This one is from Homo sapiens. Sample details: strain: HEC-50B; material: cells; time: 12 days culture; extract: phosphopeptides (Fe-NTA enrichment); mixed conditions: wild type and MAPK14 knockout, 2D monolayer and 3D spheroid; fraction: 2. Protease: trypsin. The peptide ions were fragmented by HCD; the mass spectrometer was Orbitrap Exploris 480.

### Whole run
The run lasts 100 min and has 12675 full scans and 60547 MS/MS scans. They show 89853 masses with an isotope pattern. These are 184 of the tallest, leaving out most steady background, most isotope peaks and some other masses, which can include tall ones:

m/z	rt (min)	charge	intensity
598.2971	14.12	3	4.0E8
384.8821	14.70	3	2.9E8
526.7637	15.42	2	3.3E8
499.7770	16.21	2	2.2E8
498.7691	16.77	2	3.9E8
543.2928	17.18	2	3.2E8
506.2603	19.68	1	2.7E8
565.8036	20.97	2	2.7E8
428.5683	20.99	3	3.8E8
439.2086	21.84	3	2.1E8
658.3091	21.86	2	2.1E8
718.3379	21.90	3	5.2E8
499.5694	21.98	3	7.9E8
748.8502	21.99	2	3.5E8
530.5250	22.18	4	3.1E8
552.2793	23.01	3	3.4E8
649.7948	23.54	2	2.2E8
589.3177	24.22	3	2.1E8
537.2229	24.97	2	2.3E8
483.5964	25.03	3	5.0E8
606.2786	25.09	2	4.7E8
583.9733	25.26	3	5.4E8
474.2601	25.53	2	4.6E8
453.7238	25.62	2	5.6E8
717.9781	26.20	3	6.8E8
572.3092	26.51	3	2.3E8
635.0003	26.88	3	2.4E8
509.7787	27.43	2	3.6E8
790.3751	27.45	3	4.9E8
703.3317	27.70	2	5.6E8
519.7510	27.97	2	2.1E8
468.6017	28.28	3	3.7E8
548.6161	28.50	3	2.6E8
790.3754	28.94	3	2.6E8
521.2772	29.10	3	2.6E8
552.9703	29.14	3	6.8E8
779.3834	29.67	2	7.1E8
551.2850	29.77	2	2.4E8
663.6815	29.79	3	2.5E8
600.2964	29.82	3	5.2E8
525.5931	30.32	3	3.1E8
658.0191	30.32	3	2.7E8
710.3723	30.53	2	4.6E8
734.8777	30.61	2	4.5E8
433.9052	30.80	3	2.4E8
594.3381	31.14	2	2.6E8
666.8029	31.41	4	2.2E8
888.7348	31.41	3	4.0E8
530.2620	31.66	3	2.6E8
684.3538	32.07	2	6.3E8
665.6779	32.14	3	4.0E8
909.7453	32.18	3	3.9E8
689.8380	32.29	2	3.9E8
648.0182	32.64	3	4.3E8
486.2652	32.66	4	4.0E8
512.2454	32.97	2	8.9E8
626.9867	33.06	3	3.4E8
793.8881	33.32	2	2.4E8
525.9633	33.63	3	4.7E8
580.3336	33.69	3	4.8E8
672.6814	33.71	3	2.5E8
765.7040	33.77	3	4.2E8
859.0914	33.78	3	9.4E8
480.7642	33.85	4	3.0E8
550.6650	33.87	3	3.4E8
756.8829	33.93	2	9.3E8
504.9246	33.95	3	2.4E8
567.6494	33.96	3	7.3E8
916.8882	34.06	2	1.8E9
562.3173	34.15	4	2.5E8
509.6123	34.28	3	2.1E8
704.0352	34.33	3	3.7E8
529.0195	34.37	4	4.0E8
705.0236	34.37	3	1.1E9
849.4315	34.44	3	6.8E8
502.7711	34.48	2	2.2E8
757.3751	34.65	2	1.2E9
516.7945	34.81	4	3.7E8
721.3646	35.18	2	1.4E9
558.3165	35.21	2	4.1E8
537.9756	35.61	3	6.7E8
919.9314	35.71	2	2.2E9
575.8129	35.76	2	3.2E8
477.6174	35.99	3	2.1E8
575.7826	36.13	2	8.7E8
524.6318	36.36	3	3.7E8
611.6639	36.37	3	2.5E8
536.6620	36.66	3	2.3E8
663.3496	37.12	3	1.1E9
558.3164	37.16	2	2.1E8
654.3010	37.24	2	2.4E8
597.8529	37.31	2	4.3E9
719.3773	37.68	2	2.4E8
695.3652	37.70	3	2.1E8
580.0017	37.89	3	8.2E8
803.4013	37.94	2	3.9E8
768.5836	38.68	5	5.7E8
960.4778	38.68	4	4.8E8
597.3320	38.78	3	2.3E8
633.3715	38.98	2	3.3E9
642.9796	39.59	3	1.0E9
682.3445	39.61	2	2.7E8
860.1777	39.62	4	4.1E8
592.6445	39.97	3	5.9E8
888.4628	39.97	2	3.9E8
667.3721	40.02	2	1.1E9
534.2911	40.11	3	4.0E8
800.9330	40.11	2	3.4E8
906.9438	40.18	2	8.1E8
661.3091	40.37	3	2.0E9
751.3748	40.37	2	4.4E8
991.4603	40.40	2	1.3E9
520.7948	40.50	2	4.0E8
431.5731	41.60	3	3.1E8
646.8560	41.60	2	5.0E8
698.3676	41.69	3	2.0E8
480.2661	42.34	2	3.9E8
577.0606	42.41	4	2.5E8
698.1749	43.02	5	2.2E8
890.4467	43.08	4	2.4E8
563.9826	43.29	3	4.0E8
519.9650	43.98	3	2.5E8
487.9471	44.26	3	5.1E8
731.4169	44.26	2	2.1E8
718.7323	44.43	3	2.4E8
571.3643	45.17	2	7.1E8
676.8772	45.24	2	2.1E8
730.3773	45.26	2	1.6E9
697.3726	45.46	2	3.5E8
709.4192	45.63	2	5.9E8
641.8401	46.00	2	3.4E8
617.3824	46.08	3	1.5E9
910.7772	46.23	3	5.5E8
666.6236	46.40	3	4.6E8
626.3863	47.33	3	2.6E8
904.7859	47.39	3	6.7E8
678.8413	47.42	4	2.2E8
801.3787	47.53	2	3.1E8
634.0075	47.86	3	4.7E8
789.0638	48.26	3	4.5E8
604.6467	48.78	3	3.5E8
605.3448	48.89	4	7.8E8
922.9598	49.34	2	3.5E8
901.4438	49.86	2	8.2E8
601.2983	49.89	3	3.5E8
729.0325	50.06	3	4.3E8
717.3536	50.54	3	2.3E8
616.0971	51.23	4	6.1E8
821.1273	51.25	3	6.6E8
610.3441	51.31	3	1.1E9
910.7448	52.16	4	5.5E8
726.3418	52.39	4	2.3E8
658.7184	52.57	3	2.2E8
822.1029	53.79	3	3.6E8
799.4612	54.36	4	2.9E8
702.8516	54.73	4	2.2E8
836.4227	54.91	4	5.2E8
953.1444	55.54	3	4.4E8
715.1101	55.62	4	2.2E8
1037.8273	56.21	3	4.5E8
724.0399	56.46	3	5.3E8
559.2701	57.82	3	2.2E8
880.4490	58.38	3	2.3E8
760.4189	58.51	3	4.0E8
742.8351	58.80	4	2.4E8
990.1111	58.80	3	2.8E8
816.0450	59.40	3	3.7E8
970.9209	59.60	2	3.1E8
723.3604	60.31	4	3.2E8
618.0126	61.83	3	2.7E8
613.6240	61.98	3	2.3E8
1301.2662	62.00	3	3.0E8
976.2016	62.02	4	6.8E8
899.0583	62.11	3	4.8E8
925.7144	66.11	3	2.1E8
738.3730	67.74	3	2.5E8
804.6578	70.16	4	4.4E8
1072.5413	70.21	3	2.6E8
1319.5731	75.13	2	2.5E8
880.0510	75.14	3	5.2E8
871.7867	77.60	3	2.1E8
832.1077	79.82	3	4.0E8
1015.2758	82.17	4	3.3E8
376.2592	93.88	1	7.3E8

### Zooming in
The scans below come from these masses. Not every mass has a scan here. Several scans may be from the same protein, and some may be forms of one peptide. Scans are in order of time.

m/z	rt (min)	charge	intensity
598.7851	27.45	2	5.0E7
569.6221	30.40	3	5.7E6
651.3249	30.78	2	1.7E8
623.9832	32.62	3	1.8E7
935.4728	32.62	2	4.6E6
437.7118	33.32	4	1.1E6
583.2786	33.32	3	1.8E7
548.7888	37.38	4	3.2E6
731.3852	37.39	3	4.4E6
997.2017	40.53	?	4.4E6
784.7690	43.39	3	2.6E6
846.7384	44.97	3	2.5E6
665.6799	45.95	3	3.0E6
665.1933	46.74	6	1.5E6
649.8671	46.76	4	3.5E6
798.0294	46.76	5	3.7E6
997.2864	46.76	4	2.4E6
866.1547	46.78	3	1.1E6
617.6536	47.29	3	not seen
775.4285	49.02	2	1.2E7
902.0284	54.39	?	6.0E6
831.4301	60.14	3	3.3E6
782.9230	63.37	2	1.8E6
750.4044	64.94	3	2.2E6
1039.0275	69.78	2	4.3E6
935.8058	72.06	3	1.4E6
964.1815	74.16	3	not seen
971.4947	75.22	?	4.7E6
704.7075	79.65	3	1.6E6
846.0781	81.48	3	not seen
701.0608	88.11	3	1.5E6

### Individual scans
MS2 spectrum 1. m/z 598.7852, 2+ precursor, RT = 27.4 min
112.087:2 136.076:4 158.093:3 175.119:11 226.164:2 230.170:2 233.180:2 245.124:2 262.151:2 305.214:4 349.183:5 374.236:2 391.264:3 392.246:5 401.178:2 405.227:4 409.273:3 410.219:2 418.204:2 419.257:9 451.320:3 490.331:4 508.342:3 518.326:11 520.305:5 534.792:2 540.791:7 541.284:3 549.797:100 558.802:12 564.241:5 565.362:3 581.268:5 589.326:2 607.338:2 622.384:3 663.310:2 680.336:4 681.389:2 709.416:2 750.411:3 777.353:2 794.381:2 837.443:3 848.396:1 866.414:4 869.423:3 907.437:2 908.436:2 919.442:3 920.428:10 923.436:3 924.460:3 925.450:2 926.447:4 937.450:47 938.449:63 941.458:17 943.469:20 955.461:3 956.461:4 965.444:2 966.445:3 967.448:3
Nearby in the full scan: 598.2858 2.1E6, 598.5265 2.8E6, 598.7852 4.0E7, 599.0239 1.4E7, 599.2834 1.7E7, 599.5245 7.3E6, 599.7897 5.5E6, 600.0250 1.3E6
Top hit: [TMTpro]-NVYS[Phospho]SSR, probability 98%
Protein: Serine/arginine-rich splicing factor 10 (SRSF10, O75494)
Ion assignments: y1 175.12, y2 262.15, y3 349.18, b1 419.26, b2 518.33, b3 681.39, y1-NH3 158.09, y2-NH3 245.12, y4-H3PO4 418.20, y5-H3PO4 581.27, y6-H3PO4 680.34, b4-H3PO4 750.41, b5-H3PO4 837.44, a1 391.26, a2 490.33, prec-H3PO4^2+ 549.80, Imm-R-NH3 112.09, Imm-Y 136.08, intact tag 305.21

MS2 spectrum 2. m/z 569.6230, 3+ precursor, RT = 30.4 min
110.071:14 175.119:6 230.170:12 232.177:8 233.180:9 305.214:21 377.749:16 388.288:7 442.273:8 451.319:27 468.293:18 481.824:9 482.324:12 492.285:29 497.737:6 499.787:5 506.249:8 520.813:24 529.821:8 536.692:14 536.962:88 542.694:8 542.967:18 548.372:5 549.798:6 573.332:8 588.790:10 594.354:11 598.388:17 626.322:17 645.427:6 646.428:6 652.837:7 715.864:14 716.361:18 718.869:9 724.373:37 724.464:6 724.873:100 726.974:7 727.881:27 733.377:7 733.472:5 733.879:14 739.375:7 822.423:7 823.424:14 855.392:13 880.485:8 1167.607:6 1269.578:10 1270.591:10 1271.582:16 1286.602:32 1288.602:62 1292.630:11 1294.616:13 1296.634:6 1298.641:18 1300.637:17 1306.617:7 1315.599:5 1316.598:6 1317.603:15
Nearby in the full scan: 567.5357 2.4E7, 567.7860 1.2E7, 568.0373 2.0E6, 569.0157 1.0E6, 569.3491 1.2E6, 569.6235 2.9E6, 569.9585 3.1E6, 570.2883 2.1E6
Top hit: [TMTpro]-HS[Phospho]DNDRFK[TMTpro], probability 99%
Protein: Serine/arginine-rich splicing factor 10 (SRSF10, O75494)
Ion assignments: y1 451.32, y2 598.39, y3^2+ 377.75, y5^2+ 492.29, y6^2+ 549.80, b1 442.27, y7-H3PO4 1167.61, b3-H3PO4 626.32, b5-H3PO4 855.39, b6-H3PO4^2+ 506.25, prec-H3PO4^3+ 536.96, Imm-H 110.07, intact tag 305.21

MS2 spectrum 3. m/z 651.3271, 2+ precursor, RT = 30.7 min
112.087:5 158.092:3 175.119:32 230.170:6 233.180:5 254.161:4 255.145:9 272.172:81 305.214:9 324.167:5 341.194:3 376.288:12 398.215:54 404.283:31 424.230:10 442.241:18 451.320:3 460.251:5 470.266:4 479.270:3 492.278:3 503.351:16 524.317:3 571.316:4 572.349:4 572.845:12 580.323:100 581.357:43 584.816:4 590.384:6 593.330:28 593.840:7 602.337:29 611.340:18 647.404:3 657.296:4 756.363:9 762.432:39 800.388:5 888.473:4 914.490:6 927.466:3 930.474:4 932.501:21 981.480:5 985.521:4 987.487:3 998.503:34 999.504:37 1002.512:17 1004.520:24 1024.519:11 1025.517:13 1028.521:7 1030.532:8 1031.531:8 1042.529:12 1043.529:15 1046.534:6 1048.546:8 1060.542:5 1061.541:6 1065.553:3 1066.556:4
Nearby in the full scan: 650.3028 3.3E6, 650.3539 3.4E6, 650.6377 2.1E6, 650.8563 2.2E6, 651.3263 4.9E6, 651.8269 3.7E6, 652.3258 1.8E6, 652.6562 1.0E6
Top hit: [TMTpro]-VVSGDTS[Phospho]PR, probability 99%
Protein: Microtubule-associated protein tau (MAPT, P10636)
Ion assignments: y1 175.12, y2 272.17, b1 404.28, b2 503.35, b3 590.38, b4 647.40, b5 762.43, y1-NH3 158.09, y2-H2O 254.16, y2-NH3 255.15, y3-H3PO4 341.19, y4-H3PO4 442.24, y8-H3PO4 800.39, b7-H3PO4 932.50, a1 376.29, prec-H3PO4^2+ 602.34, Imm-R-NH3 112.09, intact tag 305.21

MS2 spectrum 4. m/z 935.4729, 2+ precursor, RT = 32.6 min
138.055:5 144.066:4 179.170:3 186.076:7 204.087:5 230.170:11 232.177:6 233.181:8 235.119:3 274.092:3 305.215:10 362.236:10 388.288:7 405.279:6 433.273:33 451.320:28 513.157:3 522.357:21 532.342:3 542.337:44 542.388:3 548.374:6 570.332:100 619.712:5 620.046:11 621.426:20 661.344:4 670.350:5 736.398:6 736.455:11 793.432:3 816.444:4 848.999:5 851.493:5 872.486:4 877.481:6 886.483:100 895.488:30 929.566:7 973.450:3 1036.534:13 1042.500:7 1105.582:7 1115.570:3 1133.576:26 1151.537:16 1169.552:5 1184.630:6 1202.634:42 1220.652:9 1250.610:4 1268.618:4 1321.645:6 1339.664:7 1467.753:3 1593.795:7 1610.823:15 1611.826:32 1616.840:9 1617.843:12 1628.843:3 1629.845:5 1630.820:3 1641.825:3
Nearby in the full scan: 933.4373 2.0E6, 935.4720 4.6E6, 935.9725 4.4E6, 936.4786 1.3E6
Top hit: [TMTpro]-GAHPS[Phospho]GGADDVAK[TMTpro], probability 99%
Protein: Cytoskeleton-associated protein 4 (CKAP4, Q07065)
Ion assignments: y1 451.32, y2 522.36, y3 621.43, y4 736.46, b1 362.24, b2 433.27, b3 570.33, y9-H3PO4 1105.58, y10-H3PO4 1202.63, y11-H3PO4^2+ 670.35, b6-H3PO4 793.43, b10-H3PO4 1151.54, b11-H3PO4 1250.61, b12-H3PO4 1321.65, a2 405.28, a3 542.34, prec-H3PO4^2+ 886.48, int. HP 235.12, intact tag 305.22

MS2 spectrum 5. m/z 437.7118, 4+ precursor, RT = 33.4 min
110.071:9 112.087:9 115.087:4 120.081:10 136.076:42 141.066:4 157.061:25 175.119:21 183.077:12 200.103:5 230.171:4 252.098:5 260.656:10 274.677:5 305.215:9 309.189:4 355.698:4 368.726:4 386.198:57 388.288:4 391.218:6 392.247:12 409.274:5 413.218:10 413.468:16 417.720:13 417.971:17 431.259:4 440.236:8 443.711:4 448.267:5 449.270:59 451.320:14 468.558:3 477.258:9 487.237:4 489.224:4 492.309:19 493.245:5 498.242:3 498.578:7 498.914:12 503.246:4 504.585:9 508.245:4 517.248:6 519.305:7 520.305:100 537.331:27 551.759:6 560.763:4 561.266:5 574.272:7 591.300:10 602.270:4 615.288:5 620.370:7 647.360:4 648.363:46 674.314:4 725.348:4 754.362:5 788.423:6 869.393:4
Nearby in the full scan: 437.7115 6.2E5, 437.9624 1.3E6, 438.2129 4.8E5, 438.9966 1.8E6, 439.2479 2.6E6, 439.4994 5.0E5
Top hit: [TMTpro]-SRS[Phospho]FDYNYRR, probability 98%
Protein: Serine/arginine-rich splicing factor 10 (SRSF10, O75494)
Ion assignments: y1 175.12, y5^2+ 386.20, y6^2+ 443.71, y7^2+ 517.25, b1 392.25, b2^2+ 274.68, b5^2+ 489.22, y3-NH3 477.26, y4-NH3 591.30, y5-NH3 754.36, y6-NH3 869.39, y7-H2O^2+ 508.25, y8-H3PO4^2+ 551.76, b3-H3PO4^2+ 309.19, b5-H3PO4^2+ 440.24, prec-H3PO4^4+ 413.22, Imm-R-NH3 112.09, Imm-F 120.08, Imm-Y 136.08, intact tag 305.22, prec-H3PO4^4+ iso1 413.47

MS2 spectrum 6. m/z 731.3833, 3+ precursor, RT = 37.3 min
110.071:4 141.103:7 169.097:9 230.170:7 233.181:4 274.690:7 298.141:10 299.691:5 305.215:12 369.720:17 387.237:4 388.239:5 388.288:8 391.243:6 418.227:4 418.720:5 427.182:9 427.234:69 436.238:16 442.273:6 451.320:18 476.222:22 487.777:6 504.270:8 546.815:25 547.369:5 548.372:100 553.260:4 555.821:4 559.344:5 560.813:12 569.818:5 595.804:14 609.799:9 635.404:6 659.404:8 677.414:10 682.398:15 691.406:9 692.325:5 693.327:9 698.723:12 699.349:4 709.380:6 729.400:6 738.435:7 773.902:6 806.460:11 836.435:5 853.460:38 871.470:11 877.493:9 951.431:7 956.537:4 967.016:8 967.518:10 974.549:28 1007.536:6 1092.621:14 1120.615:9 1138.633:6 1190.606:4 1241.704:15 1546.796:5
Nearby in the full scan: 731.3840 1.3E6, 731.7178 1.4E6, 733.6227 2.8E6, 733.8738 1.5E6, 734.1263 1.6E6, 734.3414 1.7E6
Top hit: [TMTpro]-HRAS[Phospho]DPGLPAEEPK[TMTpro], probability 99%
Protein: Multifunctional protein CAD (CAD, P27708)
Ion assignments: y1 451.32, y2 548.37, y2^2+ 274.69, y3 677.41, y4 806.46, y5 877.49, y6 974.55, y6^2+ 487.78, y9 1241.70, b1 442.27, b2^2+ 299.69, b5 951.43, b5^2+ 476.22, b7^2+ 553.26, b8^2+ 609.80, y3-H2O 659.40, y6-H2O 956.54, b4-H3PO4 738.44, b4-H3PO4^2+ 369.72, b5-H3PO4 853.46, b5-H3PO4^2+ 427.23, b7-H3PO4 1007.54, b7-H3PO4^2+ 504.27, b8-H3PO4 1120.62, b8-H3PO4^2+ 560.81, b11-H3PO4^2+ 709.38, b12-H3PO4 1546.80, b12-H3PO4^2+ 773.90, prec-H3PO4^3+ 698.72, int. PA-CO 141.10, int. PA 169.10, int. PAE 298.14, int. PAEE 427.18, Imm-H 110.07, intact tag 305.22

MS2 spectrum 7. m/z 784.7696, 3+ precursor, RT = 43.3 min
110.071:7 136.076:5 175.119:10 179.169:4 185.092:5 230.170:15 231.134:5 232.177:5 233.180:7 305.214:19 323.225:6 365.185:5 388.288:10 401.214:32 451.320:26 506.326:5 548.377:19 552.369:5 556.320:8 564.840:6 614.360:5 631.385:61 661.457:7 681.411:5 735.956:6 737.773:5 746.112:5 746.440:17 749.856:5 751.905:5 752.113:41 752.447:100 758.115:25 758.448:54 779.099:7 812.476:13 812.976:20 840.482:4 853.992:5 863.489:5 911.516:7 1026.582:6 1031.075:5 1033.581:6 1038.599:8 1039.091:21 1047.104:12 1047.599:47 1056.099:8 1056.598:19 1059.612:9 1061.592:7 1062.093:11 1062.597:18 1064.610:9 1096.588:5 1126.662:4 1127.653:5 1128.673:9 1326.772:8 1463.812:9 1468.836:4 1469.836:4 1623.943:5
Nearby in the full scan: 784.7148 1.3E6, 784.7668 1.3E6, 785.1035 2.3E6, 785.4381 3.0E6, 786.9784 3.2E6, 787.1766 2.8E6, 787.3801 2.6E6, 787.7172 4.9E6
Top hit: [TMTpro]-SRT[Phospho]PSLPTPPTREPK[TMTpro], probability 80%; [TMTpro]-S[Phospho]RTPSLPTPPTREPK[TMTpro], probability 5%
Localization is not certain.
Protein: Microtubule-associated protein tau (MAPT, P10636)
Ion assignments (first sequence): y1 451.32, y2 548.38, y7 1128.67, y7^2+ 564.84, y9 1326.77, y12 1623.94, y12^2+ 812.48, b3^2+ 365.19, b3-H3PO4 631.39, b8-H3PO4 1126.66, prec-H3PO4^3+ 752.11, prec-NH3^3+ 779.10, intact tag 305.21, prec-H3PO4^3+ iso1 752.45, y12^2+ iso1 812.98

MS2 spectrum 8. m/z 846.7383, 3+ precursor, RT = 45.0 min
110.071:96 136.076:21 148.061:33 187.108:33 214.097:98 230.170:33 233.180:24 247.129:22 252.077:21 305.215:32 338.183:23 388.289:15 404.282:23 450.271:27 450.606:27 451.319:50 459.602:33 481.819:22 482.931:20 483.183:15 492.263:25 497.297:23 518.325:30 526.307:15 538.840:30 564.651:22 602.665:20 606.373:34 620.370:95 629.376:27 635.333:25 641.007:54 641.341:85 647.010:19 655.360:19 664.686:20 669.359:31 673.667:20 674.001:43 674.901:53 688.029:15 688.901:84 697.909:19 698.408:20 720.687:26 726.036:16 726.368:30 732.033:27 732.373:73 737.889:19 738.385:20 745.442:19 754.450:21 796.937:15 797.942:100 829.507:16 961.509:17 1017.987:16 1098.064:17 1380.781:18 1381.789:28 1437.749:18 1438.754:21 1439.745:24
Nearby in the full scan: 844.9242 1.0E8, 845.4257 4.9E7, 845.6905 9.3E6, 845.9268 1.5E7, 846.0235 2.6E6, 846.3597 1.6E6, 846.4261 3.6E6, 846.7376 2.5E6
Top hit: [TMTpro]-VK[TMTpro]GS[Phospho]NYHLSDNDASDVE, probability 99%
Protein: Proton myo-inositol cotransporter (SLC2A13, Q96QE2)
Ion assignments: y1 148.06, y2 247.13, b1 404.28, b6^2+ 669.36, b7^2+ 737.89, b4-H3PO4^2+ 481.82, b5-H3PO4^2+ 538.84, b6-H3PO4^2+ 620.37, b7-H3PO4^2+ 688.90, b8-H3PO4^2+ 745.44, int. HLS 338.18, Imm-H 110.07, Imm-Y 136.08, intact tag 305.22, b7^2+ iso1 738.39

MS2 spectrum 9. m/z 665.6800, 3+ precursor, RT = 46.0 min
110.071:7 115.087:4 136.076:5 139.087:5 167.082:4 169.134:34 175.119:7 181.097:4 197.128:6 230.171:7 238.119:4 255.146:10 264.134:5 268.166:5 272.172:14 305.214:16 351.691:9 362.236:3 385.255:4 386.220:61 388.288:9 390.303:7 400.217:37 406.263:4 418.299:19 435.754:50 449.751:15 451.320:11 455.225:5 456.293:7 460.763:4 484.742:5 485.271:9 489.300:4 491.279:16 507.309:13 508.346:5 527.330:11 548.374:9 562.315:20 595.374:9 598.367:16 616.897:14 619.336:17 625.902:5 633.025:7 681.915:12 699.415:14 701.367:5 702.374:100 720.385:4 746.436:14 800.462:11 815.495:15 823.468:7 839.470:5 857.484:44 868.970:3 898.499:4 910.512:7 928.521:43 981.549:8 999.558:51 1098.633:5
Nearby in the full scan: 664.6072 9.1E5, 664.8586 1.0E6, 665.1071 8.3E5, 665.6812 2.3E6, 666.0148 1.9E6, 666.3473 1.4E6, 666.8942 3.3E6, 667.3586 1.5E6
Top hit: [TMTpro]-GEAGT[Phospho]PVAAGTTAAAIPR, probability 99%
Protein: Numb-like protein (NUMBL, Q9Y6R0)
Ion assignments: y1 175.12, y2 272.17, y3 385.26, y4 456.29, y5 527.33, y6 598.37, y7 699.42, y8 800.46, y9 857.48, y10 928.52, y11 999.56, y12 1098.63, b1 362.24, b2 491.28, b3 562.32, b4 619.34, y2-NH3 255.15, y9-H2O 839.47, y10-H2O 910.51, y11-H2O 981.55, b5-H3PO4 702.37, b7-H3PO4 898.50, prec-H3PO4^3+ 633.03, int. PV-CO 169.13, int. PV 197.13, int. PVA 268.17, intact tag 305.21

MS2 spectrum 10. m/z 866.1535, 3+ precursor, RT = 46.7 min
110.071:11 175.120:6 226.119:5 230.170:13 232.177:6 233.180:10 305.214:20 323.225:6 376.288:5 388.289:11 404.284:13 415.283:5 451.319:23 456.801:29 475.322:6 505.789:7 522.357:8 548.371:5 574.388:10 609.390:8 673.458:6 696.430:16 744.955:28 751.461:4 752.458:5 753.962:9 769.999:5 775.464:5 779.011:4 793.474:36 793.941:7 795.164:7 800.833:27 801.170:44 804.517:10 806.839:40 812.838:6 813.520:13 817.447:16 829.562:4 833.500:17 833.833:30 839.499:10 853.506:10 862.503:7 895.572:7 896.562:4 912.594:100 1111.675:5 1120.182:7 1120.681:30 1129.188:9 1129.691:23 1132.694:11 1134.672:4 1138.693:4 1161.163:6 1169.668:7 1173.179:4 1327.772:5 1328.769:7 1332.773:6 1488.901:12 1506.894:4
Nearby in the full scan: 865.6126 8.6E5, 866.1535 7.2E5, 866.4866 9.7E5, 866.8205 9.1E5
Top hit: [TMTpro]-VAVVRT[Phospho]PPK[TMTpro]S[Phospho]PSSAK[TMTpro], probability 99%
Protein: Microtubule-associated protein tau (MAPT, P10636)
Ion assignments: y1 451.32, y2 522.36, y3 609.39, y5 793.47, y9^2+ 793.94, b1 404.28, b2 475.32, b3 574.39, b4 673.46, b5 829.56, b5^2+ 415.28, b6^2+ 505.79, y5-H2O 775.46, y6-H3PO4 862.50, y9-H3PO4 1488.90, y9-H3PO4^2+ 744.96, b6-H3PO4 912.59, b6-H3PO4^2+ 456.80, b9-H3PO4^2+ 770.00, b10-H3PO4^2+ 853.51, a1 376.29, prec-H3PO4^3+ 833.50, intact tag 305.21, prec-H3PO4^3+ iso1 833.83

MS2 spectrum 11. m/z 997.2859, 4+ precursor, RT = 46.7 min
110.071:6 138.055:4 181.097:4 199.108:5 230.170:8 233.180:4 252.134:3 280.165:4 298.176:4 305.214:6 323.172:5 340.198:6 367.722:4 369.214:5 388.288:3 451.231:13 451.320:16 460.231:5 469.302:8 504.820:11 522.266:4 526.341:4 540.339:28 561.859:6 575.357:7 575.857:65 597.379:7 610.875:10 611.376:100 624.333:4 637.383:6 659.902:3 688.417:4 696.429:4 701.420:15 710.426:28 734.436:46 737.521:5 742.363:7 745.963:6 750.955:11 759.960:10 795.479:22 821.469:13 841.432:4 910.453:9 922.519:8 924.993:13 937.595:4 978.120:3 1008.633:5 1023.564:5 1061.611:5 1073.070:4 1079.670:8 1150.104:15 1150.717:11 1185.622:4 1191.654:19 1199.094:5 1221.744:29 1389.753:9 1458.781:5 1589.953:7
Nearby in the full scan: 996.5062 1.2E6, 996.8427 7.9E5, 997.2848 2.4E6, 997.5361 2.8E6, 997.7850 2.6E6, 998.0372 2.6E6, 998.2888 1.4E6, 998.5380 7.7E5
Top hit: [TMTpro]-K[TMTpro]AEAAAAPTVAPGPAQPGHVS[Phospho]PTPATTSPGEK[TMTpro], probability 95%
Protein: Numb-like protein (NUMBL, Q9Y6R0)
Ion assignments: y1 451.32, y3 637.38, y4 734.44, y4^2+ 367.72, y5 821.47, y6 922.52, y7 1023.56, y9 1191.65, y11 1389.75, y21^2+ 1199.09, b1 737.52, b3 937.60, b3^2+ 469.30, b4 1008.63, b4^2+ 504.82, b5 1079.67, b5^2+ 540.34, b6 1150.72, b6^2+ 575.86, b7 1221.74, b7^2+ 611.38, b8^2+ 659.90, b9^2+ 710.43, b10^2+ 759.96, b11 1589.95, b11^2+ 795.48, y12-H3PO4 1458.78, y16-H3PO4^2+ 924.99, y19-H3PO4^2+ 1073.07, y21-H3PO4^2+ 1150.10, y22-H3PO4^2+ 1185.62, b9-H2O^2+ 701.42, b10-H2O^2+ 750.96, int. PT-H2O 181.10, int. PT 199.11, int. PGP 252.13, int. PTV-H2O 280.17, int. PTV 298.18, int. APGP 323.17, int. APTV 369.21, int. PGPAQ 451.23, Imm-H 110.07, intact tag 305.21

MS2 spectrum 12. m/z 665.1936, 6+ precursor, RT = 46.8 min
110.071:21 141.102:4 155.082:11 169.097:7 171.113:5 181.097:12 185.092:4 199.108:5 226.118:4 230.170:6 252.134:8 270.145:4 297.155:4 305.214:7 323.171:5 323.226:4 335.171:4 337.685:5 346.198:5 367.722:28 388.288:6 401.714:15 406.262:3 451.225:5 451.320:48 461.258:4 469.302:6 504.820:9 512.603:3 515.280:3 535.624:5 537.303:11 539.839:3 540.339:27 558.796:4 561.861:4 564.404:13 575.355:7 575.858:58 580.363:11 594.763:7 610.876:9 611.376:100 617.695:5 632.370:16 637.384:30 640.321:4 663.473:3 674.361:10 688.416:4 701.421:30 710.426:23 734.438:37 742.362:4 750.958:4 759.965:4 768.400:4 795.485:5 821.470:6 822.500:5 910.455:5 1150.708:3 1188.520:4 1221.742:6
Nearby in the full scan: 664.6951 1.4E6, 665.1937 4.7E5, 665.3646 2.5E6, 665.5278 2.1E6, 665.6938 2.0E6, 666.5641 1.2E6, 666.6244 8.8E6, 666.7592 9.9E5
Top hit: [TMTpro]-K[TMTpro]AEAAAAPTVAPGPAQPGHVS[Phospho]PTPATTSPGEK[TMTpro], probability 45%; [TMTpro]-K[TMTpro]AEAAAAPTVAPGPAQPGHVSPT[Phospho]PATTSPGEK[TMTpro], probability 20%; [TMTpro]-K[TMTpro]AEAAAAPTVAPGPAQPGHVSPTPAT[Phospho]TSPGEK[TMTpro], probability 10%; [TMTpro]-K[TMTpro]AEAAAAPTVAPGPAQPGHVSPTPATT[Phospho]SPGEK[TMTpro], probability 10%
Localization is not certain.
Protein: Numb-like protein (NUMBL, Q9Y6R0)
Ion assignments (first sequence): y1 451.32, y2 580.36, y3 637.38, y4 734.44, y4^2+ 367.72, y5 821.47, b3^2+ 469.30, b4^2+ 504.82, b5^2+ 540.34, b6 1150.71, b6^2+ 575.86, b7 1221.74, b7^2+ 611.38, b9^2+ 710.43, b10^2+ 759.97, b11^2+ 795.49, b9-H2O^2+ 701.42, b10-H2O^2+ 750.96, int. AP-CO 141.10, int. PG 155.08, int. AP 169.10, int. VA 171.11, int. PT-H2O 181.10, int. SP 185.09, int. PT 199.11, int. QP 226.12, int. PGP 252.13, int. APT 270.15, int. PAQ 297.16, int. APGP 323.17, Imm-H 110.07, intact tag 305.21

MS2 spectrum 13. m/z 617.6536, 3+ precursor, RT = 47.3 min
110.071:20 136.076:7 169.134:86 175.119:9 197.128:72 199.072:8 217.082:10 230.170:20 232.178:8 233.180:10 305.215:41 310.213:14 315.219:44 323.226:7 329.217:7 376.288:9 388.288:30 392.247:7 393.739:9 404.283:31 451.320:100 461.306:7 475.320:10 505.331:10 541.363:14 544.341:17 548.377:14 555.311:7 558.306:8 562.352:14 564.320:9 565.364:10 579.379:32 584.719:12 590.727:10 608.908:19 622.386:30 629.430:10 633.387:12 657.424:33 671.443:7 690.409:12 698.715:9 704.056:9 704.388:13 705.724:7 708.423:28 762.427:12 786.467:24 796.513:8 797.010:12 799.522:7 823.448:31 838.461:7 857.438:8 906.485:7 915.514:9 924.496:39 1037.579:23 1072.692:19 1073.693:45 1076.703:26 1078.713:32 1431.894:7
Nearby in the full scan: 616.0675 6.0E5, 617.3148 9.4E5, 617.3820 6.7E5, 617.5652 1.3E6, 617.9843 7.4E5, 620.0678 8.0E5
Top hit: [TMTpro]-VAS[Phospho]LEESEGNK[TMTpro], probability 99%
Protein: Cytoskeleton-associated protein 4 (CKAP4, Q07065)
Ion assignments: y1 451.32, y2 565.36, y3 622.39, y5 838.46, b1 404.28, b2 475.32, b3-H3PO4 544.34, b4-H3PO4 657.42, b5-H3PO4 786.47, b6-H3PO4 915.51, a1 376.29, intact tag 305.22

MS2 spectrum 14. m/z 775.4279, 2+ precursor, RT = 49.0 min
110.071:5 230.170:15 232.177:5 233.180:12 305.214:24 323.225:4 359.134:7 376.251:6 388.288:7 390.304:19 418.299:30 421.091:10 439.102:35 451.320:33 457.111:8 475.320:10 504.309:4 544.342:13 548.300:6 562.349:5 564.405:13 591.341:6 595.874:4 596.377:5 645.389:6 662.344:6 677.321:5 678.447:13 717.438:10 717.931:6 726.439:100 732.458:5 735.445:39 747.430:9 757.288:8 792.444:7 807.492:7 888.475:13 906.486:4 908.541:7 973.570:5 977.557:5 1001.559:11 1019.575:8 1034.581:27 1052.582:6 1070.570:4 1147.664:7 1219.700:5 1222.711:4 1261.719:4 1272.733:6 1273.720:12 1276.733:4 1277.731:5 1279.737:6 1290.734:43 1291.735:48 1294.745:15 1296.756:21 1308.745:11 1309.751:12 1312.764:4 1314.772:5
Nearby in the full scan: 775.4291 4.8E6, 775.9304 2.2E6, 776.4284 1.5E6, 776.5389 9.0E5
Top hit: [TMTpro]-IGS[Phospho]TENLK[TMTpro], probability 90%; [TMTpro]-IGST[Phospho]ENLK[TMTpro], probability 10%
Localization is not certain.
Protein: Microtubule-associated protein tau (MAPT, P10636)
Ion assignments (first sequence): y1 451.32, y2 564.41, y3 678.45, y4 807.49, y5 908.54, b1 418.30, b2 475.32, y6-H3PO4 977.56, y7-H3PO4 1034.58, b3-H3PO4 544.34, b4-H3PO4 645.39, b6-H3PO4 888.48, b7-H3PO4 1001.56, a1 390.30, prec-H3PO4^2+ 726.44, intact tag 305.21

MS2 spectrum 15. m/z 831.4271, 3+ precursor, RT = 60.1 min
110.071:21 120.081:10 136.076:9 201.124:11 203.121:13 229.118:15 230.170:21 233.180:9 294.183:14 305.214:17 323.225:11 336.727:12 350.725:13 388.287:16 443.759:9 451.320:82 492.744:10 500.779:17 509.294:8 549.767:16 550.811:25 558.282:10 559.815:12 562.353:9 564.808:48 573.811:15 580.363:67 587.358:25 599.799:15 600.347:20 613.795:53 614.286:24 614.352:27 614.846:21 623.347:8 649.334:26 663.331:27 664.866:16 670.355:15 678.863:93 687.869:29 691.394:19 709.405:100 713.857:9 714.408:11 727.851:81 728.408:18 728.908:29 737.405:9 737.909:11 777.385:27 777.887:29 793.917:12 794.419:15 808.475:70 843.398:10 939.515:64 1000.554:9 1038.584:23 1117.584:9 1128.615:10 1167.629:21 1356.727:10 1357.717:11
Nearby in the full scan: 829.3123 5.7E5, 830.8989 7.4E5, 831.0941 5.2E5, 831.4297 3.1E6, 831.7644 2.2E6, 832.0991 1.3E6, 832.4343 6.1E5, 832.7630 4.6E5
Top hit: [TMTpro]-RGS[Phospho]IGENQVEVMVEEK[TMTpro], probability 99%
Protein: Caldesmon (CALD1, Q05682)
Ion assignments: y1 451.32, y2 580.36, y3 709.41, y4 808.48, y5 939.52, y6 1038.58, y7 1167.63, b6^2+ 492.74, b7^2+ 549.77, b8^2+ 613.80, b9^2+ 663.33, b10^2+ 727.85, b11^2+ 777.39, y2-H2O 562.35, y3-H2O 691.39, b3-H3PO4 587.36, b3-H3PO4^2+ 294.18, b4-H3PO4^2+ 350.73, b6-H3PO4^2+ 443.76, b7-H3PO4 1000.55, b7-H3PO4^2+ 500.78, b8-H3PO4 1128.62, b8-H3PO4^2+ 564.81, b10-H3PO4 1356.73, b10-H3PO4^2+ 678.86, b12-H3PO4^2+ 793.92, int. VE-CO 201.12, int. VE 229.12, intact tag 305.21, b11^2+ iso1 777.89, b12-H3PO4^2+ iso1 794.42

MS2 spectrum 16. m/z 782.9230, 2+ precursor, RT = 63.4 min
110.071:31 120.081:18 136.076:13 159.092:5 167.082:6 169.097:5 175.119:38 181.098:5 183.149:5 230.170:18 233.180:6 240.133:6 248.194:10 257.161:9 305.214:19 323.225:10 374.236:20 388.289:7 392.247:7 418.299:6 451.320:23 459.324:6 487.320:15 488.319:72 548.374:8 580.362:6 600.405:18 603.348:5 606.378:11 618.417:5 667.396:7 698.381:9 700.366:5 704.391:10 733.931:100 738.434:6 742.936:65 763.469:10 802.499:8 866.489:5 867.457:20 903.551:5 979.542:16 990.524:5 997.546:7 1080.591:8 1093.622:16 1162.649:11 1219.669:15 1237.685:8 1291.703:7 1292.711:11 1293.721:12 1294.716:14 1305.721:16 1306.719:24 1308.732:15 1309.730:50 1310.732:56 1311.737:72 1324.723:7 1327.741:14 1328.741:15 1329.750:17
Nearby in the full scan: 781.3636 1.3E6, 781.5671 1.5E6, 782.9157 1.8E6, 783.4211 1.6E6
Top hit: [TMTpro]-S[Phospho]LIYTDTLVR, probability 99%
Protein: Isoform 2 of NHS-like protein 1 (NHSL1, Q5SYE7-2)
Ion assignments: y1 175.12, y4 488.32, y5 603.35, y6 704.39, y7 867.46, y9 1093.62, b3 698.38, y2-NH3 257.16, b2-H3PO4 487.32, b3-H3PO4 600.41, b4-H3PO4 763.47, b6-H3PO4 979.54, b7-H3PO4 1080.59, prec-H3PO4^2+ 733.93, Imm-Y 136.08, intact tag 305.21

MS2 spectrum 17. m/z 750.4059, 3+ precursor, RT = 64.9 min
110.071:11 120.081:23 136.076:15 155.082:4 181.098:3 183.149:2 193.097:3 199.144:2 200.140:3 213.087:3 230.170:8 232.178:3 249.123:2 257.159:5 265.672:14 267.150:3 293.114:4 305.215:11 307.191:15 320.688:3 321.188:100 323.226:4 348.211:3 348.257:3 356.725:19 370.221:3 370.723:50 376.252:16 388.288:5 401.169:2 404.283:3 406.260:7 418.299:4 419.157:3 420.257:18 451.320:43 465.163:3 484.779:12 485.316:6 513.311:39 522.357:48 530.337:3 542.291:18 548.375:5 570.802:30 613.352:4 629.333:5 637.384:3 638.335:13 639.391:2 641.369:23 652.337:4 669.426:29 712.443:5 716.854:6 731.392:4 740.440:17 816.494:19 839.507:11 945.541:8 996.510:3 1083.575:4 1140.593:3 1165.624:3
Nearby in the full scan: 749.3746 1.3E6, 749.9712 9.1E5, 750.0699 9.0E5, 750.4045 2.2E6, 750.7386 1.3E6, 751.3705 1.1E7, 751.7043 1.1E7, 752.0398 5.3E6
Top hit: [TMTpro]-AHQVVEDGYEFFAK[TMTpro] at M+1, probability 90%
Ion assignments: y1 451.32, y2 522.36, y3 669.43, y4 816.49, y5 945.54, y7 1165.62, b1 376.25, b2 513.31, b2^2+ 257.16, b3 641.37, b3^2+ 321.19, b4 740.44, b4^2+ 370.72, b5 839.51, b5^2+ 420.26, b6^2+ 484.78, b7 1083.58, b7^2+ 542.29, b8 1140.59, b8^2+ 570.80, b9^2+ 652.34, b10^2+ 716.85, a1 348.26, a2 485.32, a4 712.44, int. VV 199.14, int. YE 293.11, int. VEDG 401.17, int. EDGY 465.16, Imm-H 110.07, Imm-F 120.08, Imm-Y 136.08, intact tag 305.22

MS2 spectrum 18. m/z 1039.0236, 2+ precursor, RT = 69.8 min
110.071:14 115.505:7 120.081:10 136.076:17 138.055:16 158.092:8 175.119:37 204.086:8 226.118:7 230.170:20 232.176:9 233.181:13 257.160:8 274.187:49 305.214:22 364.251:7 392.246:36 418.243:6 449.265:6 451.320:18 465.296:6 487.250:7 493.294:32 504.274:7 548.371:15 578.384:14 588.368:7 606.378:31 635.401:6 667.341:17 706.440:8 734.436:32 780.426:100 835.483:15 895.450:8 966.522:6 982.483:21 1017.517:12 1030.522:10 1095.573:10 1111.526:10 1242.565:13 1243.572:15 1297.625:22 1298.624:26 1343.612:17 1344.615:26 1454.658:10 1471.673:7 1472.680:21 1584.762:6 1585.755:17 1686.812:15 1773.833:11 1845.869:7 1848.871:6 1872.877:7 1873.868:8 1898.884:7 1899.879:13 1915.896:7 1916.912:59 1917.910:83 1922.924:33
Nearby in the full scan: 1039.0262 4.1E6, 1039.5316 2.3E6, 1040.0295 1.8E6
Top hit: [TMTpro]-STLQTMESDIYTEVR, probability 99%
Protein: Cytoskeleton-associated protein 4 (CKAP4, Q07065)
Ion assignments: y1 175.12, y2 274.19, y4 504.27, y5 667.34, y6 780.43, y7 895.45, y8 982.48, y9 1111.53, y10 1242.57, y11 1343.61, y12 1471.67, y13 1584.76, b1 392.25, b2 493.29, b3 606.38, b4 734.44, b5 835.48, b6 966.52, b7 1095.57, b9 1297.63, y1-NH3 158.09, y2-NH3 257.16, y4-NH3 487.25, y12-NH3 1454.66, b3-H2O 588.37, a1 364.25, a2 465.30, a3 578.38, a4 706.44, Imm-Y 136.08, intact tag 305.21, y10 iso1 1243.57, b9 iso1 1298.62, y11 iso1 1344.62

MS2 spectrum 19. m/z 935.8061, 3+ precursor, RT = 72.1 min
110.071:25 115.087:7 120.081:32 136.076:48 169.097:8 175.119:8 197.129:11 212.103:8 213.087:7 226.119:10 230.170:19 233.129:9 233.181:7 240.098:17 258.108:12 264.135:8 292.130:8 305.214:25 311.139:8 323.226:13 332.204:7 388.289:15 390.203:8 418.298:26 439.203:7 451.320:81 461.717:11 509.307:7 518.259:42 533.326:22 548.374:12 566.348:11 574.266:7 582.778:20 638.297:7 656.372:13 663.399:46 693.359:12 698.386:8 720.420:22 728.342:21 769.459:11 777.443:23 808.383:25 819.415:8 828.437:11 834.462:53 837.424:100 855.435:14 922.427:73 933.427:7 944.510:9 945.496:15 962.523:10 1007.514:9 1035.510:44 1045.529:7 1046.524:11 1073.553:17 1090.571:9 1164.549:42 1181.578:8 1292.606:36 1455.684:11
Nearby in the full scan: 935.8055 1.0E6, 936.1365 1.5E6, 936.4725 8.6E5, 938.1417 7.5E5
Top hit: [TMTpro]-IDC[Carbamidomethyl]DNLEQYFIQQGGGPDK[TMTpro], probability 99%
Protein: ATP-dependent RNA helicase DDX1 (DDX1, Q92499)
Ion assignments: y1 451.32, y2 566.35, y3 663.40, y3^2+ 332.20, y4 720.42, y5 777.44, y6 834.46, y7 962.52, y8 1090.57, b1 418.30, b2 533.33, b3 693.36, b4 808.38, b5 922.43, b6 1035.51, b7 1164.55, b8 1292.61, b9 1455.68, y7-H2O 944.51, y7-NH3 945.50, y8-NH3 1073.55, a6 1007.51, int. GGP 212.10, int. PD 213.09, int. EQ-H2O 240.10, int. EQ 258.11, int. QY-CO 264.14, int. QY 292.13, int. YF 311.14, Imm-F 120.08, Imm-Y 136.08, intact tag 305.21

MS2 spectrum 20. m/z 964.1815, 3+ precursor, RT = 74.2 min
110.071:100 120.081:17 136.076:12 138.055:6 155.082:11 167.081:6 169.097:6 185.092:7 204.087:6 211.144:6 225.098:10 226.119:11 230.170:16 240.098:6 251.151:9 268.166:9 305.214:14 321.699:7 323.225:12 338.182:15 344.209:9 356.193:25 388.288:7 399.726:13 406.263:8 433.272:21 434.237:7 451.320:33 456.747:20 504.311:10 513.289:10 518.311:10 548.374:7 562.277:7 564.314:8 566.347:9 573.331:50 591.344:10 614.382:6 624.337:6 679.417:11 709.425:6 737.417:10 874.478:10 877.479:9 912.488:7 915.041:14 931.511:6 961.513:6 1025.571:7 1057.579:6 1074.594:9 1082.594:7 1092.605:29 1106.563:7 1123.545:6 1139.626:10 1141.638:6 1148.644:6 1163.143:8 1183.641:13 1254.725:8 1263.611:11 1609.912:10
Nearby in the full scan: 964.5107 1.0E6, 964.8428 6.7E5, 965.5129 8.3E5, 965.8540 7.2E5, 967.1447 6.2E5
Top hit: [TMTpro]-QAS[Phospho]PQNLGTPGLLHPQTSPLLHSL, probability 90%
Protein: Multifunctional protein CAD (CAD, P27708)
Ion assignments: y3 356.19, y6 679.42, y10 1092.61, y15 1609.91, b1 433.27, b2 504.31, b7 1123.55, b18^2+ 1106.56, y3-H2O 338.18, y10-H2O 1074.59, b3-H3PO4 573.33, b6-H3PO4 912.49, b7-H3PO4 1025.57, b8-H3PO4 1082.59, b9-H3PO4 1183.64, b9-H2O 1263.61, b18-H3PO4^2+ 1057.58, prec-H3PO4^3+ 931.51, int. PG 155.08, int. SP-H2O 167.08, int. SP 185.09, int. PL 211.14, int. HS 225.10, int. PQ 226.12, int. LH 251.15, int. PGL 268.17, int. PGLLH 518.31, int. PQTSPL 624.34, Imm-H 110.07, intact tag 305.21

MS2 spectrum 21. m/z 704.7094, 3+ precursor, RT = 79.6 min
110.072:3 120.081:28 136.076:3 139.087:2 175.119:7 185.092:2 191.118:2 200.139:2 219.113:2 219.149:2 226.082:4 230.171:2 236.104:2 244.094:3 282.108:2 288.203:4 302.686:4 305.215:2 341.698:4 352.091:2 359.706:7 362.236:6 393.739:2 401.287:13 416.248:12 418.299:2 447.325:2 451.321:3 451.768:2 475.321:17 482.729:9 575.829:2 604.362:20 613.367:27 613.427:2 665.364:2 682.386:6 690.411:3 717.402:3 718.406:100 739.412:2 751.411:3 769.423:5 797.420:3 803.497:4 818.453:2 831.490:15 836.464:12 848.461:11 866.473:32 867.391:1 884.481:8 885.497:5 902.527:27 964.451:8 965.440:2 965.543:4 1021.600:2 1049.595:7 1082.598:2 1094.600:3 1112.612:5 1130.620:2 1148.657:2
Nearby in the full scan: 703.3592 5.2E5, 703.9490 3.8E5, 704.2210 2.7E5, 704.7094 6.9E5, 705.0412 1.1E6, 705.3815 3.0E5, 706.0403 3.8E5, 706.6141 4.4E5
Top hit: [TMTpro]-GIENLAFVPSS[Phospho]PDILR, probability 98%
Protein: Solute carrier organic anion transporter family member 4C1 (SLCO4C1, Q6ZQN7)
Ion assignments: y1 175.12, y2 288.20, y3 401.29, y5 613.37, y7 867.39, y8 964.45, y8^2+ 482.73, b1 362.24, b2 475.32, b3 604.36, b4 718.41, b5 831.49, b6 902.53, b7 1049.60, b8 1148.66, y6-H3PO4 682.39, y6-H3PO4^2+ 341.70, y7-H3PO4 769.42, y8-H3PO4 866.47, y9-H3PO4 965.54, y10-H3PO4 1112.61, b6-NH3 885.50, a2 447.33, a4 690.41, a5 803.50, a7 1021.60, int. PS 185.09, int. AF-CO 191.12, int. AF 219.11, int. EN-H2O 226.08, int. EN 244.09, int. PSS[Phospho] 352.09, Imm-F 120.08, intact tag 305.22

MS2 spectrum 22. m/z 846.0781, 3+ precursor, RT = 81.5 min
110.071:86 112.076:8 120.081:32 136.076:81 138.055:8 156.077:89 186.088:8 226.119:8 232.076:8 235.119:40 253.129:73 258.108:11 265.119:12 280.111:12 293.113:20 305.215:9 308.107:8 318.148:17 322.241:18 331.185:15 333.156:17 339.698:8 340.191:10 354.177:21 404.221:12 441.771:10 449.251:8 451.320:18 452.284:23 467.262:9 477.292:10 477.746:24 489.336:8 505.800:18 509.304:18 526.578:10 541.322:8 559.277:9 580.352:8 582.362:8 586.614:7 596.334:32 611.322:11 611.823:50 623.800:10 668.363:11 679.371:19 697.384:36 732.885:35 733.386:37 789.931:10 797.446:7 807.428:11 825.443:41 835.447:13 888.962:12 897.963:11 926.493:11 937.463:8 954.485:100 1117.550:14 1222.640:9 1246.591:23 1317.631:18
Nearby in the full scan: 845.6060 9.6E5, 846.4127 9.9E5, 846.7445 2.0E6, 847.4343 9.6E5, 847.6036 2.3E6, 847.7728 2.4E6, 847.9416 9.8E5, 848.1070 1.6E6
Top hit: [TMTpro]-FGSTQEYEAC[Carbamidomethyl]FGQFILTPH, probability 99%
Protein: Multifunctional protein CAD (CAD, P27708)
Ion assignments: y1 156.08, y2 253.13, y3 354.18, y4 467.26, b1 452.28, b2 509.30, b3 596.33, b4 697.38, b5 825.44, b6 954.49, b7 1117.55, b8 1246.59, b9 1317.63, y2-H2O 235.12, y4-H2O 449.25, b4-H2O 679.37, b5-H2O 807.43, b6-NH3 937.46, a5 797.45, a6 926.49, int. GQ 186.09, int. AC[Carbamidomethyl] 232.08, int. QE 258.11, int. EY-CO 265.12, int. C[Carbamidomethyl]F-CO 280.11, int. EY 293.11, int. C[Carbamidomethyl]F 308.11, int. FGQ 333.16, Imm-H 110.07, Imm-F 120.08, Imm-Y 136.08, intact tag 305.22

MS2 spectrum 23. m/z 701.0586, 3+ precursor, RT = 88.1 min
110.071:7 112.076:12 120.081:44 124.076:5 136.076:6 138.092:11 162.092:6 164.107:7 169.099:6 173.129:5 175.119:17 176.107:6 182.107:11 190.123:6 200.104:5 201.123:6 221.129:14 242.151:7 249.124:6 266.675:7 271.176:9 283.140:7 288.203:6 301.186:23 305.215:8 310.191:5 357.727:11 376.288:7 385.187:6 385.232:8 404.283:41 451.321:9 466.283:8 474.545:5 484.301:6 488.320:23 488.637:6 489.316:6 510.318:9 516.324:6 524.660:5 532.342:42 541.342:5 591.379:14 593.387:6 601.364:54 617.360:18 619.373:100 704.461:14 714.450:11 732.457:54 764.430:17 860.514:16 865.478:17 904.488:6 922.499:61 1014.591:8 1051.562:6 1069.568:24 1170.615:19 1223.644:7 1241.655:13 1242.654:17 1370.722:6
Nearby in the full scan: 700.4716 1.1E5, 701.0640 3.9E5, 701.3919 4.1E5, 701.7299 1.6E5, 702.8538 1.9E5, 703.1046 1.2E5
Top hit: [TMTpro]-VQSLQATFGTFESILR, probability 99%
Protein: Cytoskeleton-associated protein 4 (CKAP4, Q07065)
Ion assignments: y1 175.12, y2 288.20, y4 488.32, y5 617.36, y6 764.43, y7 865.48, y8 922.50, y9 1069.57, y10 1170.62, y11 1241.66, b1 404.28, b2 532.34, b3 619.37, b4 732.46, b5 860.51, y2-NH3 271.18, y8-H2O 904.49, y9-H2O 1051.56, y11-H2O 1223.64, b3-H2O 601.36, b4-H2O 714.45, b7-H2O 1014.59, a1 376.29, a3 591.38, a4 704.46, int. SL-CO 173.13, int. QA 200.10, int. SL 201.12, int. TF-CO 221.13, int. LQ 242.15, int. TF 249.12, Imm-F 120.08, intact tag 305.22, y11 iso1 1242.65

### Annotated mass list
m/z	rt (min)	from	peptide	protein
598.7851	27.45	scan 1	[TMTpro]-NVYS[Phospho]SSR	SRSF10
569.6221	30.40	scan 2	[TMTpro]-HS[Phospho]DNDRFK[TMTpro]	SRSF10
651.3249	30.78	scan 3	[TMTpro]-VVSGDTS[Phospho]PR	MAPT
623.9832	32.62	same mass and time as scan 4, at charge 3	[TMTpro]-GAHPS[Phospho]GGADDVAK[TMTpro]	CKAP4
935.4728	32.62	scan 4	[TMTpro]-GAHPS[Phospho]GGADDVAK[TMTpro]	CKAP4
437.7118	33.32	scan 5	[TMTpro]-SRS[Phospho]FDYNYRR	SRSF10
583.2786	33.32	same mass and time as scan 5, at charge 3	[TMTpro]-SRS[Phospho]FDYNYRR	SRSF10
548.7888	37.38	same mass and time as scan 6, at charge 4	[TMTpro]-HRAS[Phospho]DPGLPAEEPK[TMTpro]	CAD
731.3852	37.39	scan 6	[TMTpro]-HRAS[Phospho]DPGLPAEEPK[TMTpro]	CAD
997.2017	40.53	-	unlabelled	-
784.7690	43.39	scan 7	[TMTpro]-SRT[Phospho]PSLPTPPTREPK[TMTpro] (site uncertain)	MAPT
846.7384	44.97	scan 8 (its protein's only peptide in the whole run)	[TMTpro]-VK[TMTpro]GS[Phospho]NYHLSDNDASDVE	SLC2A13 (rests on one peptide)
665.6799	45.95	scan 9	[TMTpro]-GEAGT[Phospho]PVAAGTTAAAIPR	NUMBL
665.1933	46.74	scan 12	[TMTpro]-K[TMTpro]AEAAAAPTVAPGPAQPGHVS[Phospho]PTPATTSPGEK[TMTpro] (site uncertain)	NUMBL
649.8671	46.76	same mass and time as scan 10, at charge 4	[TMTpro]-VAVVRT[Phospho]PPK[TMTpro]S[Phospho]PSSAK[TMTpro]	MAPT
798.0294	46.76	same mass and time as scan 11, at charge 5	[TMTpro]-K[TMTpro]AEAAAAPTVAPGPAQPGHVS[Phospho]PTPATTSPGEK[TMTpro]	NUMBL
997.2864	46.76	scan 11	[TMTpro]-K[TMTpro]AEAAAAPTVAPGPAQPGHVS[Phospho]PTPATTSPGEK[TMTpro]	NUMBL
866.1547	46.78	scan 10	[TMTpro]-VAVVRT[Phospho]PPK[TMTpro]S[Phospho]PSSAK[TMTpro]	MAPT
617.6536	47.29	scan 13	[TMTpro]-VAS[Phospho]LEESEGNK[TMTpro]	CKAP4
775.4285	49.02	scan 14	[TMTpro]-IGS[Phospho]TENLK[TMTpro] (site uncertain)	MAPT
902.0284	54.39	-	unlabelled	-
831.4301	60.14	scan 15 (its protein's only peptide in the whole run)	[TMTpro]-RGS[Phospho]IGENQVEVMVEEK[TMTpro]	CALD1 (rests on one peptide)
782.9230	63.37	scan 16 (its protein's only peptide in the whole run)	[TMTpro]-S[Phospho]LIYTDTLVR	NHSL1 (rests on one peptide)
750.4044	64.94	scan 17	[TMTpro]-AHQVVEDGYEFFAK[TMTpro] at M+1	-
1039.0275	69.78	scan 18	[TMTpro]-STLQTMESDIYTEVR	CKAP4
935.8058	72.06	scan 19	[TMTpro]-IDC[Carbamidomethyl]DNLEQYFIQQGGGPDK[TMTpro]	DDX1
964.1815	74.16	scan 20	[TMTpro]-QAS[Phospho]PQNLGTPGLLHPQTSPLLHSL	CAD
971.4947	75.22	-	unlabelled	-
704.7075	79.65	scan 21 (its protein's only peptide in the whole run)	[TMTpro]-GIENLAFVPSS[Phospho]PDILR	SLCO4C1 (rests on one peptide)
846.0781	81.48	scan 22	[TMTpro]-FGSTQEYEAC[Carbamidomethyl]FGQFILTPH	CAD
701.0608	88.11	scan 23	[TMTpro]-VQSLQATFGTFESILR	CKAP4

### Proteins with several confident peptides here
- Scans 1, 2 and 5: 3 peptides of Serine/arginine-rich splicing factor 10 (SRSF10, O75494). These scans cover residues 103-109, 131-140 and 159-166 of its 262 residues.
- Scans 3, 7, 10 and 14: 4 peptides of Microtubule-associated protein tau (MAPT, P10636). These scans cover residues 527-541, 543-557, 577-584 and 715-723 of its 758 residues.
- Scans 4, 13, 18 and 23: 4 peptides of Cytoskeleton-associated protein 4 (CKAP4, Q07065). These scans cover residues 22-34, 162-177, 273-283 and 312-326 of its 602 residues.
- Scans 6, 20 and 22: 3 peptides of Multifunctional protein CAD (CAD, P27708). These scans cover residues 1856-1869, 1898-1921 and 2152-2170 of its 2225 residues.
- Scans 9, 11 and 12: 2 peptides of Numb-like protein (NUMBL, Q9Y6R0). These scans cover residues 243-292 of its 609 residues.